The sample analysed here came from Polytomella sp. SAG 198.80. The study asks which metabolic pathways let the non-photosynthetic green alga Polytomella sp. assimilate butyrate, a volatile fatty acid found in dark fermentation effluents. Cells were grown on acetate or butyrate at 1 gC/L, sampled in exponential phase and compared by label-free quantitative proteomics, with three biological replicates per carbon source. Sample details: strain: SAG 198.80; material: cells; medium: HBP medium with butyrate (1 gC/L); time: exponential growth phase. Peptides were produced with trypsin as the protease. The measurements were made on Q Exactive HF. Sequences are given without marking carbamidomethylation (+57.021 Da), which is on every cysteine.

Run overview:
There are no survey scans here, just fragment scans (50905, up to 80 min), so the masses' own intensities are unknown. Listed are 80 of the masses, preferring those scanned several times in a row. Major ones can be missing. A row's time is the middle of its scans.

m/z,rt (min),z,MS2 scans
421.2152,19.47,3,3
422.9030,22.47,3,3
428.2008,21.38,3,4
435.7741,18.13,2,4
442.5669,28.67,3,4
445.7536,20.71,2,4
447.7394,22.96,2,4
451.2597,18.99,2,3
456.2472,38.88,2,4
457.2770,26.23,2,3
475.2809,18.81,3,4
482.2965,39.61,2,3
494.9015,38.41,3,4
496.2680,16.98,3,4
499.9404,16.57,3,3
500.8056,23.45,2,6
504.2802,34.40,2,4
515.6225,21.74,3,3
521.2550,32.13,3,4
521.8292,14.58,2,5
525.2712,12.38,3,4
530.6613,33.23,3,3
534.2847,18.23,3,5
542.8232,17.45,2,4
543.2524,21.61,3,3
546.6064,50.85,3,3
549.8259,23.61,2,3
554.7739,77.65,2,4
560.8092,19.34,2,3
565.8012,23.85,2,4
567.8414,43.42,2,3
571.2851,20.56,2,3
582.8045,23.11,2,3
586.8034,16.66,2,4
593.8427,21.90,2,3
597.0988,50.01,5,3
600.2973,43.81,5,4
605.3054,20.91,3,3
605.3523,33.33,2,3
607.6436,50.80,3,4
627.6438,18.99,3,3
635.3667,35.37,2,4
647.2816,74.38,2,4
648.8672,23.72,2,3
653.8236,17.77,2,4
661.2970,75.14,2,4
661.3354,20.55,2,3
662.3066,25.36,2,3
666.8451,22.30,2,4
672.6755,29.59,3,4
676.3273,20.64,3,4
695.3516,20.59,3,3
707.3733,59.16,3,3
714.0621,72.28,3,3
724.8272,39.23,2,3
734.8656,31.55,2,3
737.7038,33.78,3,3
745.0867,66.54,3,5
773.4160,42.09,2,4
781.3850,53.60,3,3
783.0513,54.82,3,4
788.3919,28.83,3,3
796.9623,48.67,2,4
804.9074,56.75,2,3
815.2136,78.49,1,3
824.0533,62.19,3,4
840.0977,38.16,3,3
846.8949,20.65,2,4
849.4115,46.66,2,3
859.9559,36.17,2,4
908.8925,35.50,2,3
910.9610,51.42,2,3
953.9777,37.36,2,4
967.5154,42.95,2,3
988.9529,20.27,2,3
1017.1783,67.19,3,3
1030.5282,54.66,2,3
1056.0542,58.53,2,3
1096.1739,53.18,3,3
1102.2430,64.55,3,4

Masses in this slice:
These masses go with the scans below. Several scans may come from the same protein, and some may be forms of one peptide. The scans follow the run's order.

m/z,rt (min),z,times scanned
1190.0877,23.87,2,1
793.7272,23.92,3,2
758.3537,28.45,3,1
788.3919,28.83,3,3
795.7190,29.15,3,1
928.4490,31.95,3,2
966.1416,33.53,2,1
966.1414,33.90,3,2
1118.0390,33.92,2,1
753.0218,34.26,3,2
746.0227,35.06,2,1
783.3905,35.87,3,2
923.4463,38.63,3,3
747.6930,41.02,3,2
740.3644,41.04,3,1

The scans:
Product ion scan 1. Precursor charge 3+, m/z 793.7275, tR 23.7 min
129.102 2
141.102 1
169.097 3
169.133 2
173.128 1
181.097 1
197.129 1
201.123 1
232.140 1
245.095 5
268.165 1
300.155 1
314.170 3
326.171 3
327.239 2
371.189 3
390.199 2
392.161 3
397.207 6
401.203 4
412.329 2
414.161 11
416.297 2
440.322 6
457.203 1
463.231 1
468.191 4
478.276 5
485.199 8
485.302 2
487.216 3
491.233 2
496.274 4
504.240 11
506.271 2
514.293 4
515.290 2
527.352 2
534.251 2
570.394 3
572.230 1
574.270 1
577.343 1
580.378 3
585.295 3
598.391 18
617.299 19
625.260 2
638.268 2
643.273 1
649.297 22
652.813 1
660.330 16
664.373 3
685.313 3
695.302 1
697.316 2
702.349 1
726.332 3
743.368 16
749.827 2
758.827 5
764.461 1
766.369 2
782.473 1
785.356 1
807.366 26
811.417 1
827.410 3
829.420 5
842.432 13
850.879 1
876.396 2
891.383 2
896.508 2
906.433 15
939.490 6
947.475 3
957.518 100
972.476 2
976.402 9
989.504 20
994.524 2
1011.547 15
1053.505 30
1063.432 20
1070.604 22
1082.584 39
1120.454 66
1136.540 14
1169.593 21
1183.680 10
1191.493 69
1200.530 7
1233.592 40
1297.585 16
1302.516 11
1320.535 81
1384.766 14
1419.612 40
Candidate: KVVISAPSNDAPM(ox)FVM(ox)GVNNEK
Probability: 0.99
From: Glyceraldehyde-3-phosphate dehydrogenase (PPAR00522_LOCUS9514, A0A7S0V1G1, Polytomella parva)
Fragment matches: [(390.199, "y3"), (504.240, "y4"), (660.330, "y6"), (807.366, "y7"), (906.433, "y8"), (1053.505, "y9"), (1200.530, "y10"), (1297.585, "y11"), (649.297, "y11(2+)"), (891.383, "y16(2+)"), (327.239, "b3"), (440.322, "b4"), (527.352, "b5"), (598.391, "b6"), (782.473, "b8"), (896.508, "b9"), (1011.547, "b10"), (506.271, "b10(2+)"), (1082.584, "b11"), (129.102, "y1-18"), (487.216, "y4-17"), (585.295, "y5-18"), (743.368, "y7-64"), (842.432, "y8-64"), (989.504, "y9-64"), (1136.540, "y10-64"), (1233.592, "y11-64"), (617.299, "y11-64(2+)"), (580.378, "b6-18"), (764.461, "b8-18"), (994.524, "b10-17"), (412.329, "a4"), (570.394, "a6"), (392.161, "internal PM(ox)F"), (414.161, "internal PSND"), (457.203, "internal VNNE"), (485.199, "internal PSNDA"), (491.233, "internal PM(ox)FV"), (638.268, "internal PM(ox)FVM(ox)")]

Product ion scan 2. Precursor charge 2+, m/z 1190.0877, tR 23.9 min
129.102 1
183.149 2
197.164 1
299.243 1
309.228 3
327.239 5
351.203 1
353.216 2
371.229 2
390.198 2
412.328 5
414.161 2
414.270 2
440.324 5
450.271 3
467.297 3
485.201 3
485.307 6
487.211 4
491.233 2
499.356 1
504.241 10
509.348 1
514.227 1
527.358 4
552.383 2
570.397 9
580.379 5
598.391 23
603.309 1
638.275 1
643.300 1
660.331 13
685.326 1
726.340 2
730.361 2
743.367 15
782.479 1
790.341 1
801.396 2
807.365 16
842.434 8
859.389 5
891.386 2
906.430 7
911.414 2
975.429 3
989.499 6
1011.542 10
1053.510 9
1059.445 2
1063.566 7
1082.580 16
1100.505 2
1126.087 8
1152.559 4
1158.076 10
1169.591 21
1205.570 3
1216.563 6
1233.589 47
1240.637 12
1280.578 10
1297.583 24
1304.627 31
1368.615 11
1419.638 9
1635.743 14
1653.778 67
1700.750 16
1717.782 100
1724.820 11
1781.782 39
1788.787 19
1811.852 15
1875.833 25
Same neutral mass as scan 1, in a different charge state and at about the same time. The peaks in common include scan 1's y3, y4, y6, y7, y8, y9, y11 and y16(2+).
Candidate: KVVISAPSNDAPM(ox)FVM(ox)GVNNEK
Probability: 0.99
From: Glyceraldehyde-3-phosphate dehydrogenase (PPAR00522_LOCUS9514, A0A7S0V1G1, Polytomella parva)
Fragment matches: [(390.198, "y3"), (504.241, "y4"), (603.309, "y5"), (660.331, "y6"), (807.365, "y7"), (906.430, "y8"), (1053.510, "y9"), (1297.583, "y11"), (1368.615, "y12"), (1781.782, "y16"), (891.386, "y16(2+)"), (327.239, "b3"), (440.324, "b4"), (527.358, "b5"), (598.391, "b6"), (782.479, "b8"), (1011.542, "b10"), (1082.580, "b11"), (129.102, "y1-18"), (487.211, "y4-17"), (643.300, "y6-17"), (743.367, "y7-64"), (790.341, "y7-17"), (842.434, "y8-64"), (989.499, "y9-64"), (1233.589, "y11-64"), (1280.578, "y11-17"), (1304.627, "y12-64"), (1717.782, "y16-64"), (859.389, "y16-64(2+)"), (309.228, "b3-18"), (509.348, "b5-18"), (580.379, "b6-18"), (299.243, "a3"), (412.328, "a4"), (499.356, "a5"), (570.397, "a6"), (371.229, "internal VISA"), (414.161, "internal PSND"), (485.201, "internal PSNDA"), (491.233, "internal PM(ox)FV")]

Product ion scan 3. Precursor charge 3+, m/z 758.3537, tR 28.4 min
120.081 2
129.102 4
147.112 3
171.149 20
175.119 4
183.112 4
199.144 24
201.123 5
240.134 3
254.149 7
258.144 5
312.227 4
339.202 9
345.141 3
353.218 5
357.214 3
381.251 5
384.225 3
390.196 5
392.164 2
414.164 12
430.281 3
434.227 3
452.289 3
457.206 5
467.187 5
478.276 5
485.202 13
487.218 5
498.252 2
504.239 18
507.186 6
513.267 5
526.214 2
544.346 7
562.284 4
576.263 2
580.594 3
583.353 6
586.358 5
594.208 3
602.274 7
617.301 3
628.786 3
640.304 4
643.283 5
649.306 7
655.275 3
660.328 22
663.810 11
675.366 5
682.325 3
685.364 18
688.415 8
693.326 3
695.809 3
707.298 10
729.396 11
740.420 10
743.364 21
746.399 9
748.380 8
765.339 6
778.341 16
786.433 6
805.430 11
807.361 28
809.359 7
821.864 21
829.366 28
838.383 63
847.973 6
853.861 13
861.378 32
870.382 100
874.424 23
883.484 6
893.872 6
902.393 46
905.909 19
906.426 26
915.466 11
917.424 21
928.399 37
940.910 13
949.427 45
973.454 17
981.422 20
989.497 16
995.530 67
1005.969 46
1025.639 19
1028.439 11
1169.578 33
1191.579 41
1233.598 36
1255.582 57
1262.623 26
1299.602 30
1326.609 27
Compared with scan 1, this peptide measures about 106.12 Da lighter. The peaks in common include scan 1's y3, y4, y6, y7 and y8.
Candidate: VVISAPSNDAPMFVM(ox)GVNNEK and a potassium ion in place of a proton (+37.956 Da), position not fixed by the fragments
Probability: 0.75
From: Glyceraldehyde-3-phosphate dehydrogenase (PPAR00522_LOCUS9514, A0A7S0V1G1, Polytomella parva), if the peptide is right
Fragment matches: [(147.112, "y1"), (390.196, "y3"), (504.239, "y4"), (660.328, "y6"), (807.361, "y7"), (906.426, "y8"), (199.144, "b2"), (312.227, "b3"), (129.102, "y1-18"), (258.144, "y2-18"), (487.218, "y4-17"), (743.364, "y7-64"), (989.497, "y9-64"), (381.251, "b4-18"), (452.289, "b5-18"), (171.149, "a2"), (120.081, "imm F")]

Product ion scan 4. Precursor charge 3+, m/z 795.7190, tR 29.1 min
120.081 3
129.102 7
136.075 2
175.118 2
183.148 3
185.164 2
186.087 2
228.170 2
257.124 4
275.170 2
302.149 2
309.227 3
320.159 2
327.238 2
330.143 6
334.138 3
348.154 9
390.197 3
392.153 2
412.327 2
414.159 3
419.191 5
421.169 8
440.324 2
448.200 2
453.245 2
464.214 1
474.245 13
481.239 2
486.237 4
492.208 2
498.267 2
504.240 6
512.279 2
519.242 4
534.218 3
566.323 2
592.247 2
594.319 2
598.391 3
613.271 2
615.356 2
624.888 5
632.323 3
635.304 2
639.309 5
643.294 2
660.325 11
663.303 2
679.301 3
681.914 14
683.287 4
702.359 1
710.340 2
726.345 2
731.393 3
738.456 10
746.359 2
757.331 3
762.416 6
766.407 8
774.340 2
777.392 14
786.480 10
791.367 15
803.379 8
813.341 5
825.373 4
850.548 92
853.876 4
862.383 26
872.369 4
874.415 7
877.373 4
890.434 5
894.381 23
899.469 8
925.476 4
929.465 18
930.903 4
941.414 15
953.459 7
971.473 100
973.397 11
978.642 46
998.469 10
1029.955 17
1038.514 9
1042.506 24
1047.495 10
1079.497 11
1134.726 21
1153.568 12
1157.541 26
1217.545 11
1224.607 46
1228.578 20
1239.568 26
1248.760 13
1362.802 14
Candidate: KVVISAPSNDAPMFVMGVNNEK with a potassium ion in place of a proton (+37.956 Da); the site is not settled
Probability: 0.40
From: Glyceraldehyde-3-phosphate dehydrogenase (PPAR00522_LOCUS9514, A0A7S0V1G1, Polytomella parva), if the peptide is right
Fragment matches: [(390.197, "y3"), (504.240, "y4"), (660.325, "y6"), (791.367, "y7"), (890.434, "y8"), (894.381, "y16(2+)"), (973.397, "y18(2+)"), (1029.955, "y19(2+)"), (1079.497, "y20(2+)"), (228.170, "b2"), (327.238, "b3"), (440.324, "b4"), (598.391, "b6"), (998.469, "b19(2+)"), (129.102, "y1-18"), (486.237, "y4-18"), (643.294, "y6-17"), (774.340, "y7-17"), (309.227, "b3-18"), (412.327, "a4"), (120.081, "imm F")]

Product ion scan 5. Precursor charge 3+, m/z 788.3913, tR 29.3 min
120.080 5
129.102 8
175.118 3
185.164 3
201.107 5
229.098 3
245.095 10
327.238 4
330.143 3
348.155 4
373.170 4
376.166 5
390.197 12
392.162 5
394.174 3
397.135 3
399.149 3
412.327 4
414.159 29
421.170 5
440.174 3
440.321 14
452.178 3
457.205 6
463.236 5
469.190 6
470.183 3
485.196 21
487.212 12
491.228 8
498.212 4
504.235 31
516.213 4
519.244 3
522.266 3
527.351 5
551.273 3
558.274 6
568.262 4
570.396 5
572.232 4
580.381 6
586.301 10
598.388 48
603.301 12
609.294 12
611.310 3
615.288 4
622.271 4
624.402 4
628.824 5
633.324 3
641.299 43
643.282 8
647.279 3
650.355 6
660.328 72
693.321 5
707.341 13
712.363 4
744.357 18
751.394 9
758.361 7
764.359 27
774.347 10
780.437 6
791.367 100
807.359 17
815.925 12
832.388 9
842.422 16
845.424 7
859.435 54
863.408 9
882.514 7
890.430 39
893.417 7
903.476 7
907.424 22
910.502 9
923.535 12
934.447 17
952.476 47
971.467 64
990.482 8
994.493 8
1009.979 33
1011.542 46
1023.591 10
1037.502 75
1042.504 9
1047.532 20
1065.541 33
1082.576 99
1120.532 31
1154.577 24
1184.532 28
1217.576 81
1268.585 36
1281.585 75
Against scan 1, the neutral mass is about 16.01 Da lighter. The peaks in common include that scan's b4, b5, b6, b10, b11, y3, y4 and y6. Moved by the same mass: that scan's y7 to 791.367, y8 to 890.430, y9 to 1037.502, y10 to 1184.532, y11 to 1281.585.
Candidate: KVVISAPSNDAPM(ox)FVMGVNNEK
Probability: 0.99
From: Glyceraldehyde-3-phosphate dehydrogenase (PPAR00522_LOCUS9514, A0A7S0V1G1, Polytomella parva)
Fragment matches: [(390.197, "y3"), (504.235, "y4"), (603.301, "y5"), (660.328, "y6"), (791.367, "y7"), (890.430, "y8"), (1037.502, "y9"), (1184.532, "y10"), (1281.585, "y11"), (641.299, "y11(2+)"), (327.238, "b3"), (440.321, "b4"), (527.351, "b5"), (598.388, "b6"), (1011.542, "b10"), (1082.576, "b11"), (129.102, "y1-18"), (373.170, "y3-17"), (487.212, "y4-17"), (774.347, "y7-17"), (1120.532, "y10-64"), (609.294, "y11-64(2+)"), (580.381, "b6-18"), (1065.541, "b11-17"), (412.327, "a4"), (570.396, "a6"), (245.095, "internal PM(ox)"), (392.162, "internal PM(ox)F"), (394.174, "internal M(ox)FV"), (414.159, "internal PSND"), (457.205, "internal VNNE"), (485.196, "internal PSNDA"), (491.228, "internal PM(ox)FV"), (622.271, "internal PM(ox)FVM"), (120.080, "imm F")]

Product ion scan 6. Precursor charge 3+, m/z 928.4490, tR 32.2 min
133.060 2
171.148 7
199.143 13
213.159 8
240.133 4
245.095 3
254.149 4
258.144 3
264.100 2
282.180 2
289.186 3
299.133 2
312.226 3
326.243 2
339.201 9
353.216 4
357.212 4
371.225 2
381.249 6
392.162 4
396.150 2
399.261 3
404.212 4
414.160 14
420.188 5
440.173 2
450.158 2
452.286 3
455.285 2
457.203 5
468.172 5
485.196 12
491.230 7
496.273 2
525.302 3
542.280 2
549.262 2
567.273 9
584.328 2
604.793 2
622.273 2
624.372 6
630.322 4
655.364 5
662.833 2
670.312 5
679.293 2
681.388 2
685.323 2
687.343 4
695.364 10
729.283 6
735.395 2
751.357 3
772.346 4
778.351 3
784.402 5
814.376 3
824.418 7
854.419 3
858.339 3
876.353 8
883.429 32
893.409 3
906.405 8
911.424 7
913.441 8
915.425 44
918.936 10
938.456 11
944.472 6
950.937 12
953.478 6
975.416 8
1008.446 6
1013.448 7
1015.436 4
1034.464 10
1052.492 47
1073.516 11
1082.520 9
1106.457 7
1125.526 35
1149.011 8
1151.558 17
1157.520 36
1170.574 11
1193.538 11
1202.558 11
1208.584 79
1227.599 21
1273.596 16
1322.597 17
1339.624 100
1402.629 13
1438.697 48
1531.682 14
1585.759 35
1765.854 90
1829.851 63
Candidate: VVISAPSNDAPM(ox)FVMGVNNEKYDAAK
Probability: 0.99
From: Glyceraldehyde-3-phosphate dehydrogenase (PPAR00522_LOCUS9514, A0A7S0V1G1, Polytomella parva)
Fragment matches: [(289.186, "y3"), (404.212, "y4"), (567.273, "y5"), (695.364, "y6"), (824.418, "y7"), (938.456, "y8"), (1052.492, "y9"), (1151.558, "y10"), (1208.584, "y11"), (604.793, "y11(2+)"), (1339.624, "y12"), (670.312, "y12(2+)"), (1438.697, "y13"), (1585.759, "y14"), (1829.851, "y16"), (915.425, "y16(2+)"), (950.937, "y17(2+)"), (1008.446, "y18(2+)"), (1157.520, "y21(2+)"), (199.143, "b2"), (312.226, "b3"), (399.261, "b4"), (549.262, "y5-18"), (1322.597, "y12-17"), (1765.854, "y16-64"), (883.429, "y16-64(2+)"), (906.405, "y16-18(2+)"), (1125.526, "y21-64(2+)"), (1149.011, "y21-17(2+)"), (381.249, "b4-18"), (452.286, "b5-18"), (171.148, "a2"), (213.159, "internal VI"), (240.133, "internal EK-18"), (245.095, "internal PM(ox)"), (258.144, "internal EK"), (299.133, "internal PSN"), (371.225, "internal VISA"), (392.162, "internal PM(ox)F"), (414.160, "internal PSND"), (457.203, "internal VNNE"), (485.196, "internal PSNDA"), (491.230, "internal PM(ox)FV"), (622.273, "internal PM(ox)FVM"), (679.293, "internal PM(ox)FVMG")]

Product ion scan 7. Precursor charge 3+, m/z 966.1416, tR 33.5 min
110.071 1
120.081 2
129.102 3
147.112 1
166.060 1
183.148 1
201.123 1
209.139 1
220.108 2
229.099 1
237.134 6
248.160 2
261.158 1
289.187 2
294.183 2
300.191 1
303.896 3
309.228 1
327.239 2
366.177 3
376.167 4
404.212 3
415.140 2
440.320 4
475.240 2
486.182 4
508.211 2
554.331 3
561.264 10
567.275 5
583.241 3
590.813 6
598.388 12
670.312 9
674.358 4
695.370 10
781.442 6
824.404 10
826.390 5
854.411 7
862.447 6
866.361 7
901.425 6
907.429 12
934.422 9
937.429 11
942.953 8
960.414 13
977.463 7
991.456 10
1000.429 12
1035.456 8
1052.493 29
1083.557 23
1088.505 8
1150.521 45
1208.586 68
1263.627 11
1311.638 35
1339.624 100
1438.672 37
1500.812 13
Compared with scan 6, this peptide measures about 113.08 Da heavier. Recurring here: that scan's y5, y6, y7, y9, y11, y12, y12(2+) and y13.
Candidate: KVVISAPSN(deam)DAPMFVMGVNNEKYDAAK
Probability: 0.90
From: Glyceraldehyde-3-phosphate dehydrogenase (PPAR00522_LOCUS9514, A0A7S0V1G1, Polytomella parva)
Fragment matches: [(147.112, "y1"), (289.187, "y3"), (404.212, "y4"), (567.275, "y5"), (695.370, "y6"), (824.404, "y7"), (1052.493, "y9"), (1208.586, "y11"), (1339.624, "y12"), (670.312, "y12(2+)"), (1438.672, "y13"), (907.429, "y16(2+)"), (942.953, "y17(2+)"), (327.239, "b3"), (440.320, "b4"), (598.388, "b6"), (1083.557, "b11"), (590.813, "b12(2+)"), (1311.638, "b13"), (129.102, "y1-18"), (201.123, "y2-17"), (1035.456, "y9-17"), (934.422, "y17-17(2+)"), (991.456, "y18-18(2+)"), (309.228, "b3-18"), (229.099, "internal PM"), (300.191, "internal VIS"), (376.167, "internal PMF"), (486.182, "internal PSN(deam)DA"), (120.081, "imm F")]

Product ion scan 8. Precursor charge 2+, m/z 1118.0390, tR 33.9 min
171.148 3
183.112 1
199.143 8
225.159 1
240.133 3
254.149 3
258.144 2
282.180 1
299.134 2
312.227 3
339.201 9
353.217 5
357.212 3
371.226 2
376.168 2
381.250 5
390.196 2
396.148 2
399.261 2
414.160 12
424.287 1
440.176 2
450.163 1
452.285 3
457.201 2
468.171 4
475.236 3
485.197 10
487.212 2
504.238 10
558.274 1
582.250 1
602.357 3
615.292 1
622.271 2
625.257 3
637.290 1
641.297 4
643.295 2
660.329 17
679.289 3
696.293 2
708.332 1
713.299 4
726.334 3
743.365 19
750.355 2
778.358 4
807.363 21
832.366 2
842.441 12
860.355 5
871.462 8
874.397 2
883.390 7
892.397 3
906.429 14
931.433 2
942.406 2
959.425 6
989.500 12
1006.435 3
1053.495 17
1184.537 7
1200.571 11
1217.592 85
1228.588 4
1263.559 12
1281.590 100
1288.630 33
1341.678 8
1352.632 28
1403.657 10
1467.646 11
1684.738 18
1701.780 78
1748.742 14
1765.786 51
Relative to scan 5, the neutral mass is about 128.09 Da lighter. Shared peaks include scan 5's y3, y4, y6, y10, y11 and y11(2+). Shifted by that mass: that scan's b3 to 199.143 (b2 here), b4 to 312.227 (b3 here), b5 to 399.261 (b4 here).
Candidate: VVISAPSNDAPMFVM(ox)GVNNEK
Probability: 0.99
From: Glyceraldehyde-3-phosphate dehydrogenase (PPAR00522_LOCUS9514, A0A7S0V1G1, Polytomella parva)
Fragment matches: [(390.196, "y3"), (504.238, "y4"), (660.329, "y6"), (807.363, "y7"), (906.429, "y8"), (1053.495, "y9"), (1184.537, "y10"), (1281.590, "y11"), (641.297, "y11(2+)"), (1352.632, "y12"), (1467.646, "y13"), (1765.786, "y16"), (883.390, "y16(2+)"), (199.143, "b2"), (312.227, "b3"), (399.261, "b4"), (258.144, "y2-18"), (487.212, "y4-17"), (643.295, "y6-17"), (743.365, "y7-64"), (989.500, "y9-64"), (1217.592, "y11-64"), (1288.630, "y12-64"), (1403.657, "y13-64"), (1701.780, "y16-64"), (1748.742, "y16-17"), (874.397, "y16-18(2+)"), (381.250, "b4-18"), (452.285, "b5-18"), (171.148, "a2"), (299.134, "internal PSN"), (371.226, "internal VISA"), (376.168, "internal PMF"), (414.160, "internal PSND"), (457.201, "internal VNNE"), (475.236, "internal PMFV"), (485.197, "internal PSNDA"), (582.250, "internal PSNDAP"), (622.271, "internal PMFVM(ox)"), (679.289, "internal PMFVM(ox)G")]

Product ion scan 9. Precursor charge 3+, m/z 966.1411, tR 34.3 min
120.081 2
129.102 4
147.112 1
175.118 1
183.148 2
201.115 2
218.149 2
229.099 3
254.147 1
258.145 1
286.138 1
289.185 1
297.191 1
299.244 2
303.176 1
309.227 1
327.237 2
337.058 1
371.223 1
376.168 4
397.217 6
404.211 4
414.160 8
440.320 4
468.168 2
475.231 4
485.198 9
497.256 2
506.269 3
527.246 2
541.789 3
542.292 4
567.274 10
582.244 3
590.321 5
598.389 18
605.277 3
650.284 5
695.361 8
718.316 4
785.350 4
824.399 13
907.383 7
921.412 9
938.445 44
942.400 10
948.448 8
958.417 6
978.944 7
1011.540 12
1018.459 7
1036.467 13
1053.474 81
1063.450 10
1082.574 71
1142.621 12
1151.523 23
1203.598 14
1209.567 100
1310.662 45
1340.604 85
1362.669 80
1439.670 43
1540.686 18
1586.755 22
The same precursor as scan 7. A modification may sit on another residue here, which would move the fragments between the two sites. The peaks in common include scan 7's b4, b6, y1, y3, y4, y5, y6 and y7.
Candidate: KVVISAPSNDAPMFVMGVN(deam)NEKYDAAK
Probability: 0.85
Runners-up: KVVISAPSNDAPMFVMGVNN(deam)EKYDAAK (0.15)
The fragments leave the site open.
From: Glyceraldehyde-3-phosphate dehydrogenase (PPAR00522_LOCUS9514, A0A7S0V1G1, Polytomella parva)
Fragment matches, taking the likeliest candidate: [(147.112, "y1"), (218.149, "y2"), (289.185, "y3"), (404.211, "y4"), (567.274, "y5"), (695.361, "y6"), (824.399, "y7"), (938.445, "y8"), (1053.474, "y9"), (527.246, "y9(2+)"), (1209.567, "y11"), (605.277, "y11(2+)"), (1340.604, "y12"), (1439.670, "y13"), (1586.755, "y14"), (327.237, "b3"), (440.320, "b4"), (598.389, "b6"), (1011.540, "b10"), (506.269, "b10(2+)"), (1082.574, "b11"), (541.789, "b11(2+)"), (590.321, "b12(2+)"), (1310.662, "b13"), (129.102, "y1-18"), (921.412, "y8-17"), (1036.467, "y9-17"), (785.350, "y14-17(2+)"), (309.227, "b3-18"), (299.244, "a3"), (229.099, "internal PM"), (258.145, "internal EK"), (376.168, "internal PMF"), (414.160, "internal PSND"), (475.231, "internal PMFV"), (485.198, "internal PSNDA"), (582.244, "internal PSNDAP"), (120.081, "imm F")]

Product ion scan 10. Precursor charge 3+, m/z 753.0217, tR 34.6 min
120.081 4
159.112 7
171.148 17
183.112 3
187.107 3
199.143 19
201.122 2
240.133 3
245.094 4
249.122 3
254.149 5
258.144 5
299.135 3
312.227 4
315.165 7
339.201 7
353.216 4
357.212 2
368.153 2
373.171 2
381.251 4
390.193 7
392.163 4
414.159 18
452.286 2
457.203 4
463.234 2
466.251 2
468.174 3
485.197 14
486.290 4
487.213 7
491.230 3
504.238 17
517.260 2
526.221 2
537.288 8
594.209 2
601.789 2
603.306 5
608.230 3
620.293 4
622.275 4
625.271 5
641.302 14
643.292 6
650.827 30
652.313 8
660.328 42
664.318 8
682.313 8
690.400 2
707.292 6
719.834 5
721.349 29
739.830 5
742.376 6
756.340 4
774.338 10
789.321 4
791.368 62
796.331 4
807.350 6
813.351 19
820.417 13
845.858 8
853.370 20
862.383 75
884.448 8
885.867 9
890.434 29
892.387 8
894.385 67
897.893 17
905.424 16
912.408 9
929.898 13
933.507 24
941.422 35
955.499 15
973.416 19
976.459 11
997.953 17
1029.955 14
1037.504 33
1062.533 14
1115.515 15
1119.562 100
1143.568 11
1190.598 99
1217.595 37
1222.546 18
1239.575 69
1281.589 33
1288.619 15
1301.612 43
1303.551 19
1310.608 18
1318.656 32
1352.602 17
Compared with scan 8, this peptide measures about 21.98 Da heavier. The peaks in common include that scan's b2, b3, y3, y4, y6, y11 and y11(2+). Shifted by that mass, divided by the ion's charge: scan 8's y16(2+) to 894.385.
Candidate: VVISAPSNDAPM(ox)FVMGVNNEK plus a sodium ion in place of a proton (+21.982 Da), site not determined
Probability: 0.90
From: Glyceraldehyde-3-phosphate dehydrogenase (PPAR00522_LOCUS9514, A0A7S0V1G1, Polytomella parva)
Fragment matches: [(390.193, "y3"), (504.238, "y4"), (603.306, "y5"), (660.328, "y6"), (791.368, "y7"), (890.434, "y8"), (1037.504, "y9"), (1281.589, "y11"), (641.302, "y11(2+)"), (845.858, "y15(2+)"), (894.385, "y16(2+)"), (929.898, "y17(2+)"), (973.416, "y18(2+)"), (1029.955, "y19(2+)"), (199.143, "b2"), (312.227, "b3"), (905.424, "b9"), (976.459, "b10"), (258.144, "y2-18"), (373.171, "y3-17"), (487.213, "y4-17"), (774.338, "y7-17"), (1217.595, "y11-64"), (862.383, "y16-64(2+)"), (885.867, "y16-17(2+)"), (941.422, "y18-64(2+)"), (381.251, "b4-18"), (452.286, "b5-18"), (171.148, "a2"), (299.135, "internal PSN"), (392.163, "internal PM(ox)F"), (457.203, "internal VNNE"), (491.230, "internal PM(ox)FV"), (120.081, "imm F")]

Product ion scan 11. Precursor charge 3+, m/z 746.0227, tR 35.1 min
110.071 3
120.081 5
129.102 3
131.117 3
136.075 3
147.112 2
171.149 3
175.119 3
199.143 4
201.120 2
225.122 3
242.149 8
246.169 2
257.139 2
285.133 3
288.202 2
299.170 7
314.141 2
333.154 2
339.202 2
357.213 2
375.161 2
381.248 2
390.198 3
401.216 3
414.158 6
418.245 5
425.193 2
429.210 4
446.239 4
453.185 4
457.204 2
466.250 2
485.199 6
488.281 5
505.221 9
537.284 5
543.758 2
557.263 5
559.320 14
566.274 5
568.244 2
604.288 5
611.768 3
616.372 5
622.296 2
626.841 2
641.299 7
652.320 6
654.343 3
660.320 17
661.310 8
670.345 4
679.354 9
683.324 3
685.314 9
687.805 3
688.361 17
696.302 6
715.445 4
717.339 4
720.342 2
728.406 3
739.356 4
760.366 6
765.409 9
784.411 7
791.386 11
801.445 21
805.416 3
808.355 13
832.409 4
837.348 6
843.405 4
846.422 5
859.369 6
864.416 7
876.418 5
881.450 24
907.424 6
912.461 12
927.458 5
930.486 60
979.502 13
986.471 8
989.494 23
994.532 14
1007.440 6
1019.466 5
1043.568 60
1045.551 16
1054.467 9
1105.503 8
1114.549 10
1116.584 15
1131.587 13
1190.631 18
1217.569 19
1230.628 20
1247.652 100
Compared with scan 8, this peptide measures about 0.98 Da heavier. Recurring here: that scan's b2 and y3. Shifted by that mass: that scan's y4 to 505.221, y6 to 661.310, y7 to 808.355, y8 to 907.424, y9 to 1054.467.
Candidate: VVISAPSNDAPMFVM(ox)GVN(deam)NEK
Probability: 0.85
From: Glyceraldehyde-3-phosphate dehydrogenase (PPAR00522_LOCUS9514, A0A7S0V1G1, Polytomella parva)
Fragment matches: [(147.112, "y1"), (390.198, "y3"), (505.221, "y4"), (604.288, "y5"), (661.310, "y6"), (808.355, "y7"), (907.424, "y8"), (1054.467, "y9"), (1019.466, "y19(2+)"), (199.143, "b2"), (129.102, "y1-18"), (381.248, "b4-18"), (171.149, "a2"), (120.081, "imm F")]

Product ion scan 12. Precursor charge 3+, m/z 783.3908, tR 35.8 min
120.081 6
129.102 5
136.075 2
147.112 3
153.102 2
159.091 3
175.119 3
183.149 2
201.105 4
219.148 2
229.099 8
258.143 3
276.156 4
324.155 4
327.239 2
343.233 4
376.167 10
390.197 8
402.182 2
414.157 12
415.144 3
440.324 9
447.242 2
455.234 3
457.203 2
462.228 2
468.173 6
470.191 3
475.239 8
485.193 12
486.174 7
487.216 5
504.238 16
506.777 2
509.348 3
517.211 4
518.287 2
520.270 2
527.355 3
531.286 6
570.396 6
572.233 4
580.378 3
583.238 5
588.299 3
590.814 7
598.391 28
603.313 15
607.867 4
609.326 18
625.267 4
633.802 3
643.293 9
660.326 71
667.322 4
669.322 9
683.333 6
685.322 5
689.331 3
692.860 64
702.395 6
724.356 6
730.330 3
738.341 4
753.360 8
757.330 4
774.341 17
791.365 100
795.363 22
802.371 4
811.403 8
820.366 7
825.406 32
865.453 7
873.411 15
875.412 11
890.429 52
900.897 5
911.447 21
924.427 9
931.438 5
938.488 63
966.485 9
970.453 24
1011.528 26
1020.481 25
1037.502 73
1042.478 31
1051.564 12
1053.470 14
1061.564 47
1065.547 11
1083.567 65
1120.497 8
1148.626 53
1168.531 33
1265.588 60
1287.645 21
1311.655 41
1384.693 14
Against scan 9, the neutral mass is about 548.25 Da lighter. Shared peaks include that scan's b3, b4, b6 and y1. Moved by the same mass: that scan's y7 to 276.156 (y2 here), y8 to 390.197 (y3 here).
Candidate: KVVISAPSN(deam)DAPMFVMGVNNEK
Probability: 0.75
From: Glyceraldehyde-3-phosphate dehydrogenase (PPAR00522_LOCUS9514, A0A7S0V1G1, Polytomella parva), if the peptide is right
Fragment matches: [(147.112, "y1"), (276.156, "y2"), (390.197, "y3"), (504.238, "y4"), (603.313, "y5"), (660.326, "y6"), (791.365, "y7"), (890.429, "y8"), (1037.502, "y9"), (1168.531, "y10"), (1265.588, "y11"), (327.239, "b3"), (440.324, "b4"), (527.355, "b5"), (598.391, "b6"), (506.777, "b10(2+)"), (1083.567, "b11"), (590.814, "b12(2+)"), (1311.655, "b13"), (129.102, "y1-18"), (258.143, "y2-18"), (487.216, "y4-17"), (643.293, "y6-17"), (774.341, "y7-17"), (873.411, "y8-17"), (1020.481, "y9-17"), (509.348, "b5-18"), (580.378, "b6-18"), (1065.547, "b11-18"), (570.396, "a6"), (201.105, "internal PM-28"), (229.099, "internal PM"), (376.167, "internal PMF"), (402.182, "internal MGVN"), (415.144, "internal PSN(deam)D"), (457.203, "internal VNNE"), (475.239, "internal PMFV"), (583.238, "internal PSN(deam)DAP"), (120.081, "imm F")]

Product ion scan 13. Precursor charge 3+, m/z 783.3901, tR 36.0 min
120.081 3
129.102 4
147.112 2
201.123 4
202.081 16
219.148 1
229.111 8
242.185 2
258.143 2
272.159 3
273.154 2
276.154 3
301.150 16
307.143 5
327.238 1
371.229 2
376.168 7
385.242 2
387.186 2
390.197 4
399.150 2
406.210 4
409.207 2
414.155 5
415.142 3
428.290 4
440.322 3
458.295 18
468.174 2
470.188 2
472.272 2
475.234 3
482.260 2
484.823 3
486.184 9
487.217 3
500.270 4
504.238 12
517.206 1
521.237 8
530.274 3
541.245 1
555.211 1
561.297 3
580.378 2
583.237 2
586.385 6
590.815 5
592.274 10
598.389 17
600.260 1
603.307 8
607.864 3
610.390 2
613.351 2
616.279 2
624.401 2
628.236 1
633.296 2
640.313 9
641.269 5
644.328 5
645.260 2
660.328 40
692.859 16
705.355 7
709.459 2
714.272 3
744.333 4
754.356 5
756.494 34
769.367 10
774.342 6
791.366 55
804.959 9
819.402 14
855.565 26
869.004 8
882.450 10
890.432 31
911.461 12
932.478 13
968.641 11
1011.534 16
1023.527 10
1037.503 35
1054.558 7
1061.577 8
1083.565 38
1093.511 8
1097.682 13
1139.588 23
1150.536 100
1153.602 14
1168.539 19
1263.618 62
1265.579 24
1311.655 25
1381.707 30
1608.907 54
Relative to scan 9, the neutral mass is about 548.25 Da lighter. Recurring here: that scan's b3, b4, b6 and y1. Moved by the same mass: scan 9's y7 to 276.154 (y2 here), y8 to 390.197 (y3 here).
Candidate: KVVISAPSN(deam)DAPMFVMGVNNEK
Probability: 0.60
From: Glyceraldehyde-3-phosphate dehydrogenase (PPAR00522_LOCUS9514, A0A7S0V1G1, Polytomella parva), if the peptide is right
Fragment matches: [(147.112, "y1"), (276.154, "y2"), (390.197, "y3"), (504.238, "y4"), (603.307, "y5"), (660.328, "y6"), (791.366, "y7"), (890.432, "y8"), (1037.503, "y9"), (1168.539, "y10"), (633.296, "y11(2+)"), (327.238, "b3"), (440.322, "b4"), (598.389, "b6"), (1083.565, "b11"), (590.815, "b12(2+)"), (1311.655, "b13"), (129.102, "y1-18"), (258.143, "y2-18"), (487.217, "y4-17"), (774.342, "y7-17"), (387.186, "y7-18(2+)"), (1150.536, "y10-18"), (580.378, "b6-18"), (201.123, "internal IS"), (272.159, "internal ISA"), (371.229, "internal VISA"), (376.168, "internal PMF"), (399.150, "internal N(deam)DAP"), (415.142, "internal PSN(deam)D"), (475.234, "internal PMFV"), (486.184, "internal PSN(deam)DA"), (583.237, "internal PSN(deam)DAP"), (120.081, "imm F")]

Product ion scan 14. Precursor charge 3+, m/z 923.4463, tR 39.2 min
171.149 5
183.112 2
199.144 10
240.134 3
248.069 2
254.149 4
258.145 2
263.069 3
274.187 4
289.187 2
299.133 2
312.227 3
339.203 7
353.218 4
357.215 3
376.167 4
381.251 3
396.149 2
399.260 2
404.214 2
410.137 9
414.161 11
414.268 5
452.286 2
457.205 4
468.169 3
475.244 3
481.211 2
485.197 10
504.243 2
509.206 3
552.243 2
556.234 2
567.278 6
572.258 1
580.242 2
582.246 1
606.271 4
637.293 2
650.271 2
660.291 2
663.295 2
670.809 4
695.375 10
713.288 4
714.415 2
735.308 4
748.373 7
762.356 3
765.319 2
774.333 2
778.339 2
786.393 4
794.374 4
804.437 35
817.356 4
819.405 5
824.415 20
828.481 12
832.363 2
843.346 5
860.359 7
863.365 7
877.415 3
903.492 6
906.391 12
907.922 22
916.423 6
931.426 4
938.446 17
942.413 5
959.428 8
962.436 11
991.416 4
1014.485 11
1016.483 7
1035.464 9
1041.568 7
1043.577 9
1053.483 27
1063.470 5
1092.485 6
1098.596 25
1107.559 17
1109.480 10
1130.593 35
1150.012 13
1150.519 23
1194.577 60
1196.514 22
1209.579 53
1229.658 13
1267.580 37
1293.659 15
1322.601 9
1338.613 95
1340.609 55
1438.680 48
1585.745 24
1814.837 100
Relative to scan 9, the neutral mass is about 128.08 Da lighter. The peaks in common include that scan's y4, y5, y6, y7, y8, y9, y11 and y12. Shifted by that mass: scan 9's b4 to 312.227 (b3 here).
Candidate: VVISAPSNDAPMFVMGVN(deam)NEKYDAAK
Probability: 0.90
Runners-up: VVISAPSNDAPMFVMGVNN(deam)EKYDAAK (0.10)
The fragments leave the site open.
From: Glyceraldehyde-3-phosphate dehydrogenase (PPAR00522_LOCUS9514, A0A7S0V1G1, Polytomella parva)
Fragment matches, taking the likeliest candidate: [(289.187, "y3"), (404.214, "y4"), (567.278, "y5"), (695.375, "y6"), (824.415, "y7"), (938.446, "y8"), (1053.483, "y9"), (1209.579, "y11"), (1340.609, "y12"), (670.809, "y12(2+)"), (1814.837, "y16"), (907.922, "y16(2+)"), (1150.012, "y21(2+)"), (199.144, "b2"), (312.227, "b3"), (399.260, "b4"), (1035.464, "y9-18"), (1322.601, "y12-18"), (1092.485, "y20-18(2+)"), (381.251, "b4-18"), (452.286, "b5-18"), (1267.580, "b24-17(2+)"), (171.149, "a2"), (299.133, "internal PSN"), (376.167, "internal PMF"), (414.161, "internal PSND"), (485.197, "internal PSNDA"), (663.295, "internal PMFVMG"), (1150.519, "y21(2+) iso1")]

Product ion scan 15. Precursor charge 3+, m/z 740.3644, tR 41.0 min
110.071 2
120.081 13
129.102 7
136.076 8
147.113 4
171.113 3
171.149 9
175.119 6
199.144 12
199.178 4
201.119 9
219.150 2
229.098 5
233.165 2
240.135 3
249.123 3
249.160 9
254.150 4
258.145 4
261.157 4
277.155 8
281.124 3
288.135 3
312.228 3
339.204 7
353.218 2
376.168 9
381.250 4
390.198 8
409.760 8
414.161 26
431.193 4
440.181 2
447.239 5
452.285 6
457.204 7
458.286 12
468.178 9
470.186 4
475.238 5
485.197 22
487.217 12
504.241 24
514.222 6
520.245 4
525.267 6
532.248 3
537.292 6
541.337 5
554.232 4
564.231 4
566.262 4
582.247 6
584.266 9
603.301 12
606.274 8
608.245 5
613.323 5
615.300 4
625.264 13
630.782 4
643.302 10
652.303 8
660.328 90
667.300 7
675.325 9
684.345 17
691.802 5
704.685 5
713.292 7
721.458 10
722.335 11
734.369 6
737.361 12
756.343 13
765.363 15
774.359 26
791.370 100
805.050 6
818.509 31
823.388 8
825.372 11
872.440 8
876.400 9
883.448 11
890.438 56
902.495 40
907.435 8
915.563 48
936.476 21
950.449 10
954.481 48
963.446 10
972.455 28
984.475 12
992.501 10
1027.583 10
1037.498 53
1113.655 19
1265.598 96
Relative to scan 8, the neutral mass is about 15.99 Da lighter. Recurring here: scan 8's b2, b3, y3, y4 and y6. Shifted by that mass: that scan's y7 to 791.370, y8 to 890.438, y9 to 1037.498, y11 to 1265.598.
Candidate: VVISAPSNDAPMFVMGVNNEK
Probability: 0.99
From: Glyceraldehyde-3-phosphate dehydrogenase (PPAR00522_LOCUS9514, A0A7S0V1G1, Polytomella parva)
Fragment matches: [(147.113, "y1"), (390.198, "y3"), (504.241, "y4"), (603.301, "y5"), (660.328, "y6"), (791.370, "y7"), (890.438, "y8"), (1037.498, "y9"), (1265.598, "y11"), (199.144, "b2"), (312.228, "b3"), (883.448, "b9"), (954.481, "b10"), (129.102, "y1-18"), (258.145, "y2-18"), (487.217, "y4-17"), (643.302, "y6-17"), (872.440, "y8-18"), (381.250, "b4-18"), (452.285, "b5-18"), (936.476, "b10-18"), (171.149, "a2"), (734.369, "parent-18(3+)"), (229.098, "internal PM"), (288.135, "internal VMG"), (376.168, "internal PMF"), (414.161, "internal PSND"), (457.204, "internal VNNE"), (475.238, "internal PMFV"), (485.197, "internal PSNDA"), (582.247, "internal PSNDAP"), (606.274, "internal PMFVM"), (120.081, "imm F")]

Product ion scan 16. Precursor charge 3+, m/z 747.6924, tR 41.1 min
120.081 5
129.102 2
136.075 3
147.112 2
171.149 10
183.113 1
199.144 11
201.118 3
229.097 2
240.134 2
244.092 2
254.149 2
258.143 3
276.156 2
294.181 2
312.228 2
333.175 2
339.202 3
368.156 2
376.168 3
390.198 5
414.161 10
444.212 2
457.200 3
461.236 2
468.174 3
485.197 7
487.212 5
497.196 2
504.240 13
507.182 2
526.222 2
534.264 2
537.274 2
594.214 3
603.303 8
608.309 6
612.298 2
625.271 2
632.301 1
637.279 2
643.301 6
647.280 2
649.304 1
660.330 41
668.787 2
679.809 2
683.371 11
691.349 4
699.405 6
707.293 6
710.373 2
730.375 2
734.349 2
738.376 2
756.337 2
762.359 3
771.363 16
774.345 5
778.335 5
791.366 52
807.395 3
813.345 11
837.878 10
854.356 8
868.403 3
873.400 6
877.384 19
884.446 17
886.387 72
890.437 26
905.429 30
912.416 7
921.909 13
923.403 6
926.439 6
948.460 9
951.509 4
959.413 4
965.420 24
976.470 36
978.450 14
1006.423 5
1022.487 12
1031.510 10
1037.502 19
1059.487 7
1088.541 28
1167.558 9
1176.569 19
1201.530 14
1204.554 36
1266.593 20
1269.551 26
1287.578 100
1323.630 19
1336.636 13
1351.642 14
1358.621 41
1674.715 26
Relative to scan 10, the neutral mass is about 15.99 Da lighter. The peaks in common include that scan's b10, y3, y4, y5, y6, y7, y8 and y9. Shifted by that mass, divided by the ion's charge: scan 10's y16(2+) to 886.387, y17(2+) to 921.909, y18(2+) to 965.420.
Candidate: VVISAPSNDAPMFVMGVNNEK plus a sodium ion in place of a proton (+21.982 Da), site not determined
Probability: 0.90
From: Glyceraldehyde-3-phosphate dehydrogenase (PPAR00522_LOCUS9514, A0A7S0V1G1, Polytomella parva)
Fragment matches: [(147.112, "y1"), (276.156, "y2"), (390.198, "y3"), (504.240, "y4"), (603.303, "y5"), (660.330, "y6"), (791.366, "y7"), (890.437, "y8"), (1037.502, "y9"), (1336.636, "y12"), (1674.715, "y15"), (886.387, "y16(2+)"), (921.909, "y17(2+)"), (965.420, "y18(2+)"), (199.144, "b2"), (312.228, "b3"), (905.429, "b9"), (976.470, "b10"), (1204.554, "b12"), (1351.642, "b13"), (129.102, "y1-18"), (258.143, "y2-18"), (487.212, "y4-17"), (643.301, "y6-17"), (774.345, "y7-17"), (873.400, "y8-17"), (877.384, "y16-18(2+)"), (171.149, "a2"), (1176.569, "a12"), (1323.630, "a13"), (244.092, "internal NE"), (376.168, "internal PMF"), (457.200, "internal VNNE"), (507.182, "internal PSND(na)A"), (120.081, "imm F")]

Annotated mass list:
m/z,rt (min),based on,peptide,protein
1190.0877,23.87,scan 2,KVVISAPSNDAPM(ox)FVM(ox)GVNNEK,Glyceraldehyde-3-phosphate dehydrogenase (A0A7S0V1G1)
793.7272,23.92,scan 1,KVVISAPSNDAPM(ox)FVM(ox)GVNNEK,Glyceraldehyde-3-phosphate dehydrogenase (A0A7S0V1G1)
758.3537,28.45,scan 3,VVISAPSNDAPMFVM(ox)GVNNEK + a potassium ion in place of a proton (+37.956 Da) (site open) (uncertain),"Glyceraldehyde-3-phosphate dehydrogenase (A0A7S0V1G1), if the peptide is right"
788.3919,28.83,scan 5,KVVISAPSNDAPM(ox)FVMGVNNEK,Glyceraldehyde-3-phosphate dehydrogenase (A0A7S0V1G1)
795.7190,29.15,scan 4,"KVVISAPSNDAPMFVMGVNNEK and a potassium ion in place of a proton (+37.956 Da), position not fixed by the fragments (only a guess)","Glyceraldehyde-3-phosphate dehydrogenase (A0A7S0V1G1), if the peptide is right"
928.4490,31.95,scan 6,VVISAPSNDAPM(ox)FVMGVNNEKYDAAK,Glyceraldehyde-3-phosphate dehydrogenase (A0A7S0V1G1)
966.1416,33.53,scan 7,KVVISAPSN(deam)DAPMFVMGVNNEKYDAAK,Glyceraldehyde-3-phosphate dehydrogenase (A0A7S0V1G1)
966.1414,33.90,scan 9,KVVISAPSNDAPMFVMGVN(deam)NEKYDAAK (site uncertain),Glyceraldehyde-3-phosphate dehydrogenase (A0A7S0V1G1)
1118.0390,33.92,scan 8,VVISAPSNDAPMFVM(ox)GVNNEK,Glyceraldehyde-3-phosphate dehydrogenase (A0A7S0V1G1)
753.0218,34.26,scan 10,"VVISAPSNDAPM(ox)FVMGVNNEK, carrying a sodium ion in place of a proton (+21.982 Da) at an undetermined site",Glyceraldehyde-3-phosphate dehydrogenase (A0A7S0V1G1)
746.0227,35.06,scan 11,VVISAPSNDAPMFVM(ox)GVN(deam)NEK,Glyceraldehyde-3-phosphate dehydrogenase (A0A7S0V1G1)
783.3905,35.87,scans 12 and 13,KVVISAPSN(deam)DAPMFVMGVNNEK (uncertain),"Glyceraldehyde-3-phosphate dehydrogenase (A0A7S0V1G1), if the peptide is right"
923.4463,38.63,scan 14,VVISAPSNDAPMFVMGVN(deam)NEKYDAAK (site uncertain),Glyceraldehyde-3-phosphate dehydrogenase (A0A7S0V1G1)
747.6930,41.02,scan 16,VVISAPSNDAPMFVMGVNNEK with a sodium ion in place of a proton (+21.982 Da); the site is not settled,Glyceraldehyde-3-phosphate dehydrogenase (A0A7S0V1G1)
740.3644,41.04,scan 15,VVISAPSNDAPMFVMGVNNEK,Glyceraldehyde-3-phosphate dehydrogenase (A0A7S0V1G1)

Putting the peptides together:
- Scans 1, 2, 5, 6, 7, 8, 9, 10, 11, 14, 15 and 16: 4 peptides of Glyceraldehyde-3-phosphate dehydrogenase (PPAR00522_LOCUS9514, A0A7S0V1G1, Polytomella parva). These scans cover residues 145-171 of its 366 residues. Scans 3, 4, 12 and 13 may belong here too.